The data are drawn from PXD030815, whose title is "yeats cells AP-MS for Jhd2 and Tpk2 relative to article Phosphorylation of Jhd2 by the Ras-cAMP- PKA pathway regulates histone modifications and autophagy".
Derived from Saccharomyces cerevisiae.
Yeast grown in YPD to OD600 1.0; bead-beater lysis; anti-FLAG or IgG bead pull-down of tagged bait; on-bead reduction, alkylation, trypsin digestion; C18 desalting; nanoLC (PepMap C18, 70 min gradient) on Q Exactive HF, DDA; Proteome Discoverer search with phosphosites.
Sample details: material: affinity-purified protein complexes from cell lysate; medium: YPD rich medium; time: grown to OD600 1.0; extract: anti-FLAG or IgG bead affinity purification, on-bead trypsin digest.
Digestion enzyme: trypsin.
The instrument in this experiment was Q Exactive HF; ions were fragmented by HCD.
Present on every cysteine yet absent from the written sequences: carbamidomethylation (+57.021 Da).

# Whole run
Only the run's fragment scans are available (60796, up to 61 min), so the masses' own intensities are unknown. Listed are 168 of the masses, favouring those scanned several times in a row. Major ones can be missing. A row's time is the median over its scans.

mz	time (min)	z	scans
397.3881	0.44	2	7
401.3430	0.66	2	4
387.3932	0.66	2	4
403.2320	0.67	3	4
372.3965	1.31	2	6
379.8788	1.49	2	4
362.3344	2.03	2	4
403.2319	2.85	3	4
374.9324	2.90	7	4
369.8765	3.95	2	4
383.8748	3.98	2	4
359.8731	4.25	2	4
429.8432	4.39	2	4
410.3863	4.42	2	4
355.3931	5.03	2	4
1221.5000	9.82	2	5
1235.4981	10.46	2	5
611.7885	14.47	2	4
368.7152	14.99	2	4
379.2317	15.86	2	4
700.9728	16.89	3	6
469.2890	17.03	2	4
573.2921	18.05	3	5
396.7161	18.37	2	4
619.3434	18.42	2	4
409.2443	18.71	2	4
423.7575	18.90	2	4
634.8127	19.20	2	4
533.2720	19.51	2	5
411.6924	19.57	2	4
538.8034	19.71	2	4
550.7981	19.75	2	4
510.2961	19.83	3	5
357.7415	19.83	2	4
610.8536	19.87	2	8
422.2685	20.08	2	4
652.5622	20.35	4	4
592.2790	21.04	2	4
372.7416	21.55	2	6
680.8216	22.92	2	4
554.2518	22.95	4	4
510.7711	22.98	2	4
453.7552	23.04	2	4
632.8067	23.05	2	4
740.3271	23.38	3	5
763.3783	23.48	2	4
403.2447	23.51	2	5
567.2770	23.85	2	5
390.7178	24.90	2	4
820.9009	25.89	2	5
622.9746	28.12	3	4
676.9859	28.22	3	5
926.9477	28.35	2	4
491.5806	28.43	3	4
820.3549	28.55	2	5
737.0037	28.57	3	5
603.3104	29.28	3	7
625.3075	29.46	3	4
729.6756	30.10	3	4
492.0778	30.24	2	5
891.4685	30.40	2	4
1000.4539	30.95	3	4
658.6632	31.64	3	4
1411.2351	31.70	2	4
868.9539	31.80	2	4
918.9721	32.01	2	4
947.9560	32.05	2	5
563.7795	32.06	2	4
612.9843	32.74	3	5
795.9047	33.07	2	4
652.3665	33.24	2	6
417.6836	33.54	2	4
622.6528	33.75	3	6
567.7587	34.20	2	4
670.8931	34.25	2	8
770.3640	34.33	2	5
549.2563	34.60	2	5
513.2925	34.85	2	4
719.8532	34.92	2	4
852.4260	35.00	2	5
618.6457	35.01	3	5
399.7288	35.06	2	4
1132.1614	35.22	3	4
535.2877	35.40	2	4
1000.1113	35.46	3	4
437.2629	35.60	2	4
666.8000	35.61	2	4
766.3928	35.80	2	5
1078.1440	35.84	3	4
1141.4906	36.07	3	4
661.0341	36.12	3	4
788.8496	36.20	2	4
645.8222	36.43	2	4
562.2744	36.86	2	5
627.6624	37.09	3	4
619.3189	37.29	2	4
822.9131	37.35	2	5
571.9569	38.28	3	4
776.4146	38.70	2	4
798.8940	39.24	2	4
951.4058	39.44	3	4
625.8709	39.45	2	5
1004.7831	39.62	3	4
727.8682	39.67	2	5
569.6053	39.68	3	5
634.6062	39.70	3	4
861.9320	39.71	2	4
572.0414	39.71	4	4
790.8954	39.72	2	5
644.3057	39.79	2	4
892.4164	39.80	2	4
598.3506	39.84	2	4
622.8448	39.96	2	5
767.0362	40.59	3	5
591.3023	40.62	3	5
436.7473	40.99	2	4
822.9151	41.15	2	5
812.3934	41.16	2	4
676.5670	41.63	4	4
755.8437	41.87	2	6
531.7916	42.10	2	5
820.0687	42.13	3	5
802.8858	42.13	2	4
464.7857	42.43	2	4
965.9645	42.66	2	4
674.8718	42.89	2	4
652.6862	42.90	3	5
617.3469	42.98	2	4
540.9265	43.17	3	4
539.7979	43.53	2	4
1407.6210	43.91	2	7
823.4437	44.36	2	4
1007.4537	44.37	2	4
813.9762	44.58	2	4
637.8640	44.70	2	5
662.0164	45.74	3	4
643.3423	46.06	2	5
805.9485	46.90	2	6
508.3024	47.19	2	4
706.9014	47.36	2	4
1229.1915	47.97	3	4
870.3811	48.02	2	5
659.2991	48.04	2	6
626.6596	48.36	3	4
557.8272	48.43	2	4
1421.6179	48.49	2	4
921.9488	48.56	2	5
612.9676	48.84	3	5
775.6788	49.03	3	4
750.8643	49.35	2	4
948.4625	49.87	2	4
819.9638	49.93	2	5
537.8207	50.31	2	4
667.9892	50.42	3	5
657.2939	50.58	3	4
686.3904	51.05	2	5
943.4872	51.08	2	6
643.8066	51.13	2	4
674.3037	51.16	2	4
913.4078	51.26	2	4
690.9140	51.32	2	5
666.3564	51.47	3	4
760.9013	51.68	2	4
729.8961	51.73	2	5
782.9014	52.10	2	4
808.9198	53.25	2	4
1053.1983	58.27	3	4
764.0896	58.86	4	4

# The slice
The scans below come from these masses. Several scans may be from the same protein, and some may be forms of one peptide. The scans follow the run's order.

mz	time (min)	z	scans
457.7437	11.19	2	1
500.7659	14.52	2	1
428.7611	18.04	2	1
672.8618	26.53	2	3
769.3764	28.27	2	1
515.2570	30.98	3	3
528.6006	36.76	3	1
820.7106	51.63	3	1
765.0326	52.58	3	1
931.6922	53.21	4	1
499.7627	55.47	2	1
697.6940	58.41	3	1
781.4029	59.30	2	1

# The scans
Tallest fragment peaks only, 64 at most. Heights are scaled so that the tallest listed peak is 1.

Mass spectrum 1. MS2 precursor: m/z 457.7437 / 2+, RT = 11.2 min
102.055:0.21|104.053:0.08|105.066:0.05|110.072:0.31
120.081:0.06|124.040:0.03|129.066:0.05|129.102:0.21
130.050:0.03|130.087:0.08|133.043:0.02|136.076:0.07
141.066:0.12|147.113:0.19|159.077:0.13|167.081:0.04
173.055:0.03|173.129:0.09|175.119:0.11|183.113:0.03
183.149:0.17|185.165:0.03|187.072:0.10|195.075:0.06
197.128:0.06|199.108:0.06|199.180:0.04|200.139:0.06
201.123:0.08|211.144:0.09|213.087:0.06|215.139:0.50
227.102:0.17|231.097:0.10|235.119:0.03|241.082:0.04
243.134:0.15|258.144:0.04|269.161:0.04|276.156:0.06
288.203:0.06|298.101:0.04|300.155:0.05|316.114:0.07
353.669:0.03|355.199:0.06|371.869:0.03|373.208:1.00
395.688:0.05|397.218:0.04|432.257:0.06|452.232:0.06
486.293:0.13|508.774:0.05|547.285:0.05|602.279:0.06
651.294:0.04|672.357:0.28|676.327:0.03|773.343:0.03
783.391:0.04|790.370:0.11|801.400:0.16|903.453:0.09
Fragment annotation:
mz,ion
102.055,imm E
129.102,y1-H2O
130.087,y1-NH3
147.113,y1
159.077,internal EG-CO
183.149,internal IP-CO
187.072,internal EG
199.108,internal PE-CO
211.144,internal IP
215.139,a2
227.102,internal PE
243.134,b2
258.144,y2-H2O
276.156,y2
298.101,internal EGE-H2O
300.155,b3
316.114,internal EGE
355.199,y3-H2O
373.208,y3
486.293,y4
672.357,y6
783.391,y7-H2O
801.400,y7
Candidates, best first:
1) LEGEIPEK, probability 99%
From: Glycerol-1-phosphate phosphohydrolase 1 (GPP1, P41277)
Likely also present: EEPLLNEDKER (3+), giving y1 175.119, y3 432.257, y4 547.285, y5 676.327, y6 790.370, y7 903.453

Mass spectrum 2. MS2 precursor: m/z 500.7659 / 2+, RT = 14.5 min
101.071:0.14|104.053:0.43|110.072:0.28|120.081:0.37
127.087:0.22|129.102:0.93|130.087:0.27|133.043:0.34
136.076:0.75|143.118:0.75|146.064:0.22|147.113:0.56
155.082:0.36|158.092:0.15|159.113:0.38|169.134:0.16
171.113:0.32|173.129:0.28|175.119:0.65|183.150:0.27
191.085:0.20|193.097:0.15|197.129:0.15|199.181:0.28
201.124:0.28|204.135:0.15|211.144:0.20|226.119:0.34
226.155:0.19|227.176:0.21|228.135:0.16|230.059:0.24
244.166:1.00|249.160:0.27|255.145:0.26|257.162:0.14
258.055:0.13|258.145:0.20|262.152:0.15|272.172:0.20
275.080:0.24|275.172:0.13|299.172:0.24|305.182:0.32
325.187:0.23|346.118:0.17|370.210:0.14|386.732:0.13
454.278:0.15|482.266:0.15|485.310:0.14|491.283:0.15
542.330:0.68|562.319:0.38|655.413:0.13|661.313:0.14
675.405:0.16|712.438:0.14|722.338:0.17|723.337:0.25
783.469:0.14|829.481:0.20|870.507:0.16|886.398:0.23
Fragment annotation:
mz,ion
129.102,y1-H2O
130.087,y1-NH3
133.043,a1
147.113,y1
226.155,y2-H2O
244.166,y2
258.055,b2-NH3
275.080,b2
346.118,b3
542.330,y5
655.413,y6
Candidates, best first:
1) CNALNALPK, probability 98%
From: Glycerol-1-phosphate phosphohydrolase 1 (GPP1, P41277) (or a close relative)

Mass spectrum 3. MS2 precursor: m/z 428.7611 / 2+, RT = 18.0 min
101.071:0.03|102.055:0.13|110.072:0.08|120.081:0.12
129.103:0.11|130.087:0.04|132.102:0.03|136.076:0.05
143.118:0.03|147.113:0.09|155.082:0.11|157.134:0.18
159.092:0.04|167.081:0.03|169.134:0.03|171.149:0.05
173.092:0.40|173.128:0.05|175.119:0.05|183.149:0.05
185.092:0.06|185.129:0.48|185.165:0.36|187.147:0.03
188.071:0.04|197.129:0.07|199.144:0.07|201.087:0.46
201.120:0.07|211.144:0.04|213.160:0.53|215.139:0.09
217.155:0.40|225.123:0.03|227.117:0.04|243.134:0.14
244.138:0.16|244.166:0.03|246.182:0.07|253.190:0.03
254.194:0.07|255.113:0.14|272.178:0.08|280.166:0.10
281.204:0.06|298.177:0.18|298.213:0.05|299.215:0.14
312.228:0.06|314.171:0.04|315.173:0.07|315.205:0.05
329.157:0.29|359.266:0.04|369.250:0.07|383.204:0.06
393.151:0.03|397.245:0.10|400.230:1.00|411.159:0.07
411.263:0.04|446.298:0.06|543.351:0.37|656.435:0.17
Fragment annotation:
mz,ion
102.055,imm E
129.103,y1-H2O
130.087,y1-NH3
147.113,y1
173.092,a2
201.087,b2
215.139,y4-NH3 2+
246.182,y2
272.178,y5 2+
280.166,internal LPS-H2O
298.177,internal LPS
314.171,b3
359.266,y3
397.245,internal PSLV
411.263,internal LPSL
446.298,y4
543.351,y5
656.435,y6
Candidates, best first:
1) AELPSLVK, probability 99%
From: DNA polymerase alpha-binding protein (CTF4, Q01454)

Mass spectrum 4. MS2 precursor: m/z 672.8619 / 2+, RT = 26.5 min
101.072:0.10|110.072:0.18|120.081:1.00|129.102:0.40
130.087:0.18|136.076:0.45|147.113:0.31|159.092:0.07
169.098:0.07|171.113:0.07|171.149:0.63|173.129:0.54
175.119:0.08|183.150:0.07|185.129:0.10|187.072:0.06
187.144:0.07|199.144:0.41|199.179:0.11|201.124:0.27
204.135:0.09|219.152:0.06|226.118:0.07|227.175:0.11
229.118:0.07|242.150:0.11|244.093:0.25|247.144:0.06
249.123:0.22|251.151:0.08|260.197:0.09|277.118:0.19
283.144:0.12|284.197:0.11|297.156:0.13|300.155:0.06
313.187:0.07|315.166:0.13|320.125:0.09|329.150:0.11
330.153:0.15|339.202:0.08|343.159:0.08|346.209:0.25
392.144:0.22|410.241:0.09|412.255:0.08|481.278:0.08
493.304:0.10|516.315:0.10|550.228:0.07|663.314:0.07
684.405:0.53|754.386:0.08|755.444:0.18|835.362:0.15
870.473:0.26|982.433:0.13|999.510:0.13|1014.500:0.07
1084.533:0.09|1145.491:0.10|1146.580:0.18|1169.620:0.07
Fragment annotation:
mz,ion
120.081,imm F
129.102,y1-H2O
130.087,y1-NH3
147.113,y1
171.149,a2
199.144,b2
204.135,y2
226.118,internal PAG
242.150,internal AGI
297.156,internal APAG
313.187,internal AGIA
339.202,internal PAGI
346.209,b3
392.144,internal FED
410.241,internal PAGIA
481.278,internal PAGIAA
516.315,y6
684.405,y8
755.444,y9
870.473,y10
999.510,b10
1146.580,y12
Candidates, best first:
1) VVFEDAPAGIAAGK, probability 99%
From: Glycerol-1-phosphate phosphohydrolase 1 (GPP1, P41277) (or a close relative)

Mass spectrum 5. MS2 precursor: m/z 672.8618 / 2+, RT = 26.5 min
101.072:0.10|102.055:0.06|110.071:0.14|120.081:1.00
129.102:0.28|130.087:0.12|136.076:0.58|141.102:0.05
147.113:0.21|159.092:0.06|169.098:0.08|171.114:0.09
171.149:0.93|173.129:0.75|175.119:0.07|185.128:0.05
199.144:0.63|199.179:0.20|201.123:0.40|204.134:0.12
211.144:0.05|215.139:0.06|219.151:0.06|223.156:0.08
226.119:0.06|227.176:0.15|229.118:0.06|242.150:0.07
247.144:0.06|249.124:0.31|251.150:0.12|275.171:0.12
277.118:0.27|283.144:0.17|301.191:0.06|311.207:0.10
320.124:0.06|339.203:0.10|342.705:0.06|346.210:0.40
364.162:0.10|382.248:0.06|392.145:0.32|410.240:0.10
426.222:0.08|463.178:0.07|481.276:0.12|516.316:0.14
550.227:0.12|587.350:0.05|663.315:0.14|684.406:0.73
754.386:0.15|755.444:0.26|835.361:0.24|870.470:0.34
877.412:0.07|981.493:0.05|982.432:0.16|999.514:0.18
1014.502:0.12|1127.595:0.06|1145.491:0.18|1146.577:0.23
The same precursor as scan 4 and at about the same time. Recurring here: scan 4's b10, y1, y2, y6, y8, y9, y10 and y12.
Fragment annotation:
mz,ion
102.055,imm E
120.081,imm F
129.102,y1-H2O
130.087,y1-NH3
141.102,internal AP-CO
147.113,y1
169.098,internal AP
171.114,internal GI
171.149,a2
185.128,internal IA
199.144,b2
204.134,y2
219.151,internal VF-CO
226.119,internal PAG
242.150,internal AGI
247.144,internal VF
249.124,internal FE-CO
275.171,y3
277.118,internal FE
339.203,internal PAGI
342.705,y8 2+
346.210,b3
392.145,internal FED
410.240,internal PAGIA
481.276,internal PAGIAA
516.316,y6
587.350,y7
684.406,y8
755.444,y9
870.470,y10
981.493,b10-H2O
999.514,b10
1146.577,y12
Candidates, best first:
1) VVFEDAPAGIAAGK, probability 99%
From: Glycerol-1-phosphate phosphohydrolase 1 (GPP1, P41277) (or a close relative)

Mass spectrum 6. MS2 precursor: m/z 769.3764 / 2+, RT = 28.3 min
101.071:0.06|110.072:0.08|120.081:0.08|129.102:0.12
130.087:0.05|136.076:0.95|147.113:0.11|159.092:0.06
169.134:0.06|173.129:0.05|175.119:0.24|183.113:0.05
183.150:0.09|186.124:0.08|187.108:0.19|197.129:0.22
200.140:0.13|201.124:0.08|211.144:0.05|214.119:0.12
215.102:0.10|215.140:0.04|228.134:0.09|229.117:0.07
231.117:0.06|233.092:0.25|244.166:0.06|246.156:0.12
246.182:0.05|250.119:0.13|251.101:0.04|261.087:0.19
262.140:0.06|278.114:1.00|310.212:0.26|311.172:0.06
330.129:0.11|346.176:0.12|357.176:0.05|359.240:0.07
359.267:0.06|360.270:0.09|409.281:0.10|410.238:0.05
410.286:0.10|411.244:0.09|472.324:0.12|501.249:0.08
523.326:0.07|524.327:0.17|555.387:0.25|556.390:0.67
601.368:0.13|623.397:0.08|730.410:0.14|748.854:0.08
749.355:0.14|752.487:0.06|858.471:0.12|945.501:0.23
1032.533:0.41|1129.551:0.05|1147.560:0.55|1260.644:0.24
Fragment annotation:
mz,ion
101.071,imm Q
136.076,imm Y
175.119,y1
200.140,internal NI-CO
201.124,internal ID-CO
228.134,internal NI
229.117,internal ID
246.156,y2
250.119,a2
261.087,b2-NH3
278.114,b2
359.240,y3
472.324,y4
601.368,y5
730.410,y6
858.471,y7
945.501,y8
1032.533,y9
1129.551,y10-H2O
1147.560,y10
1260.644,y11
Candidates, best first:
1) YNIDSSQEELLAR, probability 99%
From: DNA polymerase alpha-binding protein (CTF4, Q01454)

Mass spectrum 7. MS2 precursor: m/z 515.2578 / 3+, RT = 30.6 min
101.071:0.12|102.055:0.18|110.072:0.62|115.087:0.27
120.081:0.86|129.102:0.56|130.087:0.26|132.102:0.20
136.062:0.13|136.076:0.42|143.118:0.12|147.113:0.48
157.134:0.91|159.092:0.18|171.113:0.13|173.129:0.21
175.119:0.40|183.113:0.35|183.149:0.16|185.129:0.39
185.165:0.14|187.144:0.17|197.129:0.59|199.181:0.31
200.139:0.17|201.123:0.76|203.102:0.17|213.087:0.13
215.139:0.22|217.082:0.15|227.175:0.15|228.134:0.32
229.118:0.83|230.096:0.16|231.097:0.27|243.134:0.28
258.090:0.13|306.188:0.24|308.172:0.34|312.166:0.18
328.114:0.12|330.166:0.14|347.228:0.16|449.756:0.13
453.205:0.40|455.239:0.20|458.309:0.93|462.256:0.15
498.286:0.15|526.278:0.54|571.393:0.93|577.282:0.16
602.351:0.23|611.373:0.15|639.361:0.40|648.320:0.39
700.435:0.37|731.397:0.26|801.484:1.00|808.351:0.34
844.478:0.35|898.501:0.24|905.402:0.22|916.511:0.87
Fragment annotation:
mz,ion
110.072,imm H
120.081,imm F
129.102,y1-H2O
130.087,y1-NH3
143.118,a2
147.113,y1
171.113,b2
308.172,b3
347.228,y3
453.205,y8 2+
455.239,b4
462.256,y4
498.286,a5
526.278,b5
577.282,y5
639.361,b6
648.320,y6
808.351,y7
905.402,y8
Candidates, best first:
1) GLHFALPCADDTVK, probability 99%
From: DNA polymerase alpha-binding protein (CTF4, Q01454)

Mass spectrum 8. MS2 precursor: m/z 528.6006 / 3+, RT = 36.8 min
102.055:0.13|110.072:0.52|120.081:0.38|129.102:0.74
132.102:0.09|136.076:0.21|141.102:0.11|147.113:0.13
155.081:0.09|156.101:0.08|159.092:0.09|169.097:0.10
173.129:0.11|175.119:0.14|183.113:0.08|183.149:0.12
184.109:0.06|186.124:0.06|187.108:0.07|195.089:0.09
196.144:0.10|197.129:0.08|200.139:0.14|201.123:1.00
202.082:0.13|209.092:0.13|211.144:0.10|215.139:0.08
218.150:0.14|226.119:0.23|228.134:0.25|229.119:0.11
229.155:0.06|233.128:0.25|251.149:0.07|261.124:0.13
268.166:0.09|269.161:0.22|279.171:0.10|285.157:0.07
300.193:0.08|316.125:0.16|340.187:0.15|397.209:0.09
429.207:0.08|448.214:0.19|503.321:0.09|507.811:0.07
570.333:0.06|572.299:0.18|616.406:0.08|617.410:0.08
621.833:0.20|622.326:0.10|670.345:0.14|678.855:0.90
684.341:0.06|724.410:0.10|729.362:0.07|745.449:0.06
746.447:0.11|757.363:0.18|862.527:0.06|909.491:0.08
Fragment annotation:
mz,ion
102.055,imm E
110.072,imm H
120.081,imm F
132.102,y1
136.076,imm Y
226.119,b2-H2O
251.149,y2-H2O
269.161,y2
Candidates, best first:
1) DKPYFDAEHVIHI, probability 30%
From: Glycerol-1-phosphate phosphohydrolase 1 (GPP1, P41277), if the peptide is right

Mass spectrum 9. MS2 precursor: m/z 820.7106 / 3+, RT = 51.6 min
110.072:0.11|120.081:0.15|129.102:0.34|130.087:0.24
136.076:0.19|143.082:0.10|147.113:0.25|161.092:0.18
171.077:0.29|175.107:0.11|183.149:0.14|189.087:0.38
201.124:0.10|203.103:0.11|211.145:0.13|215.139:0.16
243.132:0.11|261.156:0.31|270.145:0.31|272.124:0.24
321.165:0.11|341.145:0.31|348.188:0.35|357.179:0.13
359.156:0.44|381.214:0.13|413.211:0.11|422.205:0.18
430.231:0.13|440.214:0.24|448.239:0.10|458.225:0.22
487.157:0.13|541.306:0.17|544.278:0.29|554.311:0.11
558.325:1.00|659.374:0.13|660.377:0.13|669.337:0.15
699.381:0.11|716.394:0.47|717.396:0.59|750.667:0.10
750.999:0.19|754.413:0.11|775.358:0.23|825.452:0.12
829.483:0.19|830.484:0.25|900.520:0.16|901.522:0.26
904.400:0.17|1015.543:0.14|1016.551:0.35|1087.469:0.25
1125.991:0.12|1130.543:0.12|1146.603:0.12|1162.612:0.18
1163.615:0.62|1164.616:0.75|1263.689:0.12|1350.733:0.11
Fragment annotation:
mz,ion
110.072,imm H
120.081,imm F
129.102,y1-H2O
130.087,y1-NH3
147.113,y1
261.156,y2
554.311,b5
669.337,b6
775.358,y7
904.400,y8
1087.469,b10
Candidates, best first:
1) HGLFVDSESDLENLEGNDDINK, probability 90%
From: DNA polymerase alpha-binding protein (CTF4, Q01454)

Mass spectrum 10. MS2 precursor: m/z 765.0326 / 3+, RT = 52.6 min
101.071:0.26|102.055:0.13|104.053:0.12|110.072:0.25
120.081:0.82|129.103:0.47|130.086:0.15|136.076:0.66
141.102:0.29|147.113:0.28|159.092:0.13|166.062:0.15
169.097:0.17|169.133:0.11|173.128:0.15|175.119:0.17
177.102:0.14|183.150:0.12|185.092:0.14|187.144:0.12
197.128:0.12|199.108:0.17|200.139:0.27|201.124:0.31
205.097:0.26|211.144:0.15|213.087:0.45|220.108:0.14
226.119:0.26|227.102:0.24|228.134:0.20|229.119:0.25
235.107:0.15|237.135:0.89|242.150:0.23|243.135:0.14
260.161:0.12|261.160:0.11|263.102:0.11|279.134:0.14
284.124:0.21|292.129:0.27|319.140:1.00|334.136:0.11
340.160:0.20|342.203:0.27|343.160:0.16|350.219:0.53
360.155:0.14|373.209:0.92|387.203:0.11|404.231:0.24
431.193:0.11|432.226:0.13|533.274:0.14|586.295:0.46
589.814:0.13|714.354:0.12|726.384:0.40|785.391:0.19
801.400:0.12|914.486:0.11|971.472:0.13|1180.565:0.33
Relative to scan 1, this peptide measures about 1378.60 Da heavier. The peaks in common include that scan's y1, y3 and y7.
Fragment annotation:
mz,ion
102.055,imm E
120.081,imm F
129.103,y1-H2O
130.086,y1-NH3
136.076,imm Y
141.102,a2
147.113,y1
169.097,b2
284.124,b3
360.155,internal PDF
373.209,y3
431.193,b4
801.400,y7
914.486,y8
Candidates, best first:
1) APDFADEEYVNKLEGEIPEK, probability 90%
From: Glycerol-1-phosphate phosphohydrolase 1 (GPP1, P41277)

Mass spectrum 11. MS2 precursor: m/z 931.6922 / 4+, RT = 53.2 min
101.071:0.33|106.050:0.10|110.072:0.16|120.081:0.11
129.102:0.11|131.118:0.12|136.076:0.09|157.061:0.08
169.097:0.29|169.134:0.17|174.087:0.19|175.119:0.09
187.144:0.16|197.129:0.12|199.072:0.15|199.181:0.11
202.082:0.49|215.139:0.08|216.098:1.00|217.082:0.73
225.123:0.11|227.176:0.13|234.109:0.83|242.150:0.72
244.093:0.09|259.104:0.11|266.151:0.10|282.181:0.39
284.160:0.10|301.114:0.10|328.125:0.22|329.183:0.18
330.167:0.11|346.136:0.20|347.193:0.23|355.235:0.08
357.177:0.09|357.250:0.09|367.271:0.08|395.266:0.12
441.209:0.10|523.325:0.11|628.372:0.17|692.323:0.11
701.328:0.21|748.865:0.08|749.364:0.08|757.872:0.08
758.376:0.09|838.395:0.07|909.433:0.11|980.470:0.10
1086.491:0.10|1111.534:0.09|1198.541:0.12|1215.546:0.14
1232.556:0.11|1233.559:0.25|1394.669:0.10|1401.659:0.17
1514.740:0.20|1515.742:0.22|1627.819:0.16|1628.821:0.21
Fragment annotation:
mz,ion
101.071,imm Q
136.076,imm Y
175.119,y1
692.323,y5-NH3
838.395,y6
909.433,y7
980.470,y8
1198.541,y10
1394.669,y12
Candidates, best first:
1) KNEIGADTEAEEGEEDKEIQIPVSMAAEEEYLR at M+1, probability 55%
From: DNA polymerase alpha-binding protein (CTF4, Q01454), if the peptide is right

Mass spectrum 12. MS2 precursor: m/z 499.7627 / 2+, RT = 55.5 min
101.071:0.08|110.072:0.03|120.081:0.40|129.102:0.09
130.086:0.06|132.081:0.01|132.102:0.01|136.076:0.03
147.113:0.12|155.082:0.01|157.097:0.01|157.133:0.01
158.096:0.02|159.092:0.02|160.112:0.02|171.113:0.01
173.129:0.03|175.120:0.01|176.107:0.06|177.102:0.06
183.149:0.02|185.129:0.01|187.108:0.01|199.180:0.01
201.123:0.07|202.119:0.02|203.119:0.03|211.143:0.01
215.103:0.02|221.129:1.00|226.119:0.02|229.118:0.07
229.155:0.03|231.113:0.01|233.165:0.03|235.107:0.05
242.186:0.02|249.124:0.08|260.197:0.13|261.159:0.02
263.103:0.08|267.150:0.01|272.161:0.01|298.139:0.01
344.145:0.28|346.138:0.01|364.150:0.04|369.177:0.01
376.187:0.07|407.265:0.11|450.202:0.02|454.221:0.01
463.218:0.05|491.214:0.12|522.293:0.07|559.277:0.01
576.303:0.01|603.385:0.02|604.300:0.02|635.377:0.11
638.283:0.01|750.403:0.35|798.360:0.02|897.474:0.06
Fragment annotation:
mz,ion
120.081,imm F
129.102,y1-H2O
130.086,y1-NH3
147.113,y1
201.123,internal DL-CO
221.129,a2
229.118,internal DL
231.113,b2-H2O
233.165,internal FL-CO
235.107,internal FD-CO
242.186,y2-H2O
249.124,b2
260.197,y2
261.159,internal FL
263.103,internal FD
344.145,internal DLD
346.138,b3-H2O
364.150,b3
376.187,internal FDL
407.265,y3
491.214,internal FDLD
522.293,y4
635.377,y5
750.403,y6
897.474,y7
Candidates, best first:
1) TFDLDFLK, probability 99%
From: Glycerol-1-phosphate phosphohydrolase 1 (GPP1, P41277) (or a close relative)

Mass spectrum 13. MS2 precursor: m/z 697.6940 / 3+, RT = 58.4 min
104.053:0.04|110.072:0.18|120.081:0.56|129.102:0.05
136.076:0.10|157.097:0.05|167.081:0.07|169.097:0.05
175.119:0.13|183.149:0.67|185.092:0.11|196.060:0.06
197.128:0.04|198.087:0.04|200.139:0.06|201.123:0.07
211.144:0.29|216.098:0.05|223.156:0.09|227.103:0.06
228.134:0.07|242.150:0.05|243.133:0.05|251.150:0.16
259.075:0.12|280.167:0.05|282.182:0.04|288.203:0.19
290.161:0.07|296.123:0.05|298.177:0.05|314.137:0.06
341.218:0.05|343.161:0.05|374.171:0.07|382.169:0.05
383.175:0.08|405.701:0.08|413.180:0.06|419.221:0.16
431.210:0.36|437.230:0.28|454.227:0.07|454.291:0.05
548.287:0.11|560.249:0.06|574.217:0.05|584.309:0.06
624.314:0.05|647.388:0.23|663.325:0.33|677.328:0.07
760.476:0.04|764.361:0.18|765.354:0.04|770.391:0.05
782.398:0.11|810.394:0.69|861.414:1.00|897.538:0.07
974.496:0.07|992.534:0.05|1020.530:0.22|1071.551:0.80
Fragment annotation:
mz,ion
104.053,imm M
110.072,imm H
120.081,imm F
157.097,internal PS-CO
167.081,internal PS-H2O
175.119,y1
183.149,internal PL-CO
185.092,internal PS
211.144,internal PL
223.156,a2
227.103,internal PE
243.133,internal EI
251.150,b2
280.167,internal LPS-H2O
288.203,y2
296.123,internal PSE-H2O
298.177,internal LPS
314.137,internal PSE
374.171,y6-NH3 2+
405.701,b6 2+
413.180,internal WPE
419.221,b3-H2O
431.210,y7 2+
437.230,b3
454.227,b7 2+
548.287,y4
560.249,internal WPEF
574.217,internal PSEME
584.309,y10-NH3 2+
663.325,b5
677.328,y5
764.361,y6
770.391,y13-H2O 2+
782.398,a6
810.394,b6
861.414,y7
974.496,y8
992.534,a8
1020.530,b8
1071.551,y9
Candidates, best first:
1) HIWPEFPLPLPSEMEIR, probability 99%
From: DNA polymerase alpha-binding protein (CTF4, Q01454)

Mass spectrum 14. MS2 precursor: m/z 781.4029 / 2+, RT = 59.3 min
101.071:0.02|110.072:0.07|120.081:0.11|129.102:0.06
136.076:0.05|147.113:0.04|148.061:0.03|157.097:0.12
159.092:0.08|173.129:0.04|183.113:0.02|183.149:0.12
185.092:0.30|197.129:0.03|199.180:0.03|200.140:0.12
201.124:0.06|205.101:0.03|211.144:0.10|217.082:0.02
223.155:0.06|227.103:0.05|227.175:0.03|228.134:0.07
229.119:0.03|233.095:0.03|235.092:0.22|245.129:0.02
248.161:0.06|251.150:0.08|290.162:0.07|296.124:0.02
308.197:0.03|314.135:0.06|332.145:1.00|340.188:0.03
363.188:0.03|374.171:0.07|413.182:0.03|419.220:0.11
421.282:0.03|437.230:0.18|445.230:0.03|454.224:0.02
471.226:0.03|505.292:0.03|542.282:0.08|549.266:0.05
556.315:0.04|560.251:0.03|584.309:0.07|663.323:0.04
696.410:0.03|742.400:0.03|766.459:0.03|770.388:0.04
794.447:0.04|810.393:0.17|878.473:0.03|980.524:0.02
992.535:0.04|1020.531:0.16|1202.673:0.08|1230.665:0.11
Compared with scan 13, the neutral mass is about 529.27 Da lighter. Recurring here: scan 13's b2, b3, b5, b6, b7 2+ and b8. Moved by the same mass: that scan's y5 to 148.061 (y1 here), y6 to 235.092 (y2 here), y7 to 332.145 (y3 here), y8 to 445.230 (y4 here), y9 to 542.282 (y5 here).
Fragment annotation:
mz,ion
110.072,imm H
120.081,imm F
148.061,y1
157.097,internal PS-CO
159.092,imm W
183.149,internal PL-CO
185.092,internal PS
211.144,internal PL
217.082,y2-H2O
223.155,a2
227.103,internal PE
235.092,y2
245.129,internal FP
251.150,b2
308.197,internal PLP
314.135,y3-H2O
332.145,y3
374.171,internal PEF
413.182,internal WPE
419.220,b3-H2O
421.282,internal PLPL
437.230,b3
445.230,y4
454.224,b7 2+
471.226,internal PEFP
542.282,y5
560.251,internal WPEF
584.309,internal PEFPL
663.323,b5
810.393,b6
992.535,a8
1020.531,b8
1202.673,a10
1230.665,b10
Candidates, best first:
1) HIWPEFPLPLPSE, probability 99%
From: DNA polymerase alpha-binding protein (CTF4, Q01454)

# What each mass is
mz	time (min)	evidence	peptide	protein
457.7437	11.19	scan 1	LEGEIPEK	GPP1
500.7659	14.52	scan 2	CNALNALPK	GPP1 (or a close relative)
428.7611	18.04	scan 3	AELPSLVK	CTF4
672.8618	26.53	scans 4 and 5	VVFEDAPAGIAAGK	GPP1 (or a close relative)
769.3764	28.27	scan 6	YNIDSSQEELLAR	CTF4
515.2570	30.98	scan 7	GLHFALPCADDTVK	CTF4
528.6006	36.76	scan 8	DKPYFDAEHVIHI (only a guess)	GPP1, if the peptide is right
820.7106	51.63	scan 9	HGLFVDSESDLENLEGNDDINK	CTF4
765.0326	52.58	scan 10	APDFADEEYVNKLEGEIPEK	GPP1
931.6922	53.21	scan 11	KNEIGADTEAEEGEEDKEIQIPVSMAAEEEYLR at M+1 (uncertain)	CTF4, if the peptide is right
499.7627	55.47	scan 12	TFDLDFLK	GPP1 (or a close relative)
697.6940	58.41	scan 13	HIWPEFPLPLPSEMEIR	CTF4
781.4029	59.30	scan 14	HIWPEFPLPLPSE	CTF4

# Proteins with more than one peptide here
- Scans 1, 2, 4, 5, 10 and 12: 5 peptides of Glycerol-1-phosphate phosphohydrolase 1 (GPP1, P41277). These scans cover residues 66-85, 100-108, 175-188 and 200-207 of its 250 residues. 3 of the peptides could also come from a close relative. Scan 8 may belong here too.
- Scans 3, 6, 7, 9, 13 and 14: 6 peptides of DNA polymerase alpha-binding protein (CTF4, Q01454). These scans cover residues 80-92, 241-254, 371-392, 761-777 and 905-912 of its 927 residues. Scan 11 may belong here too.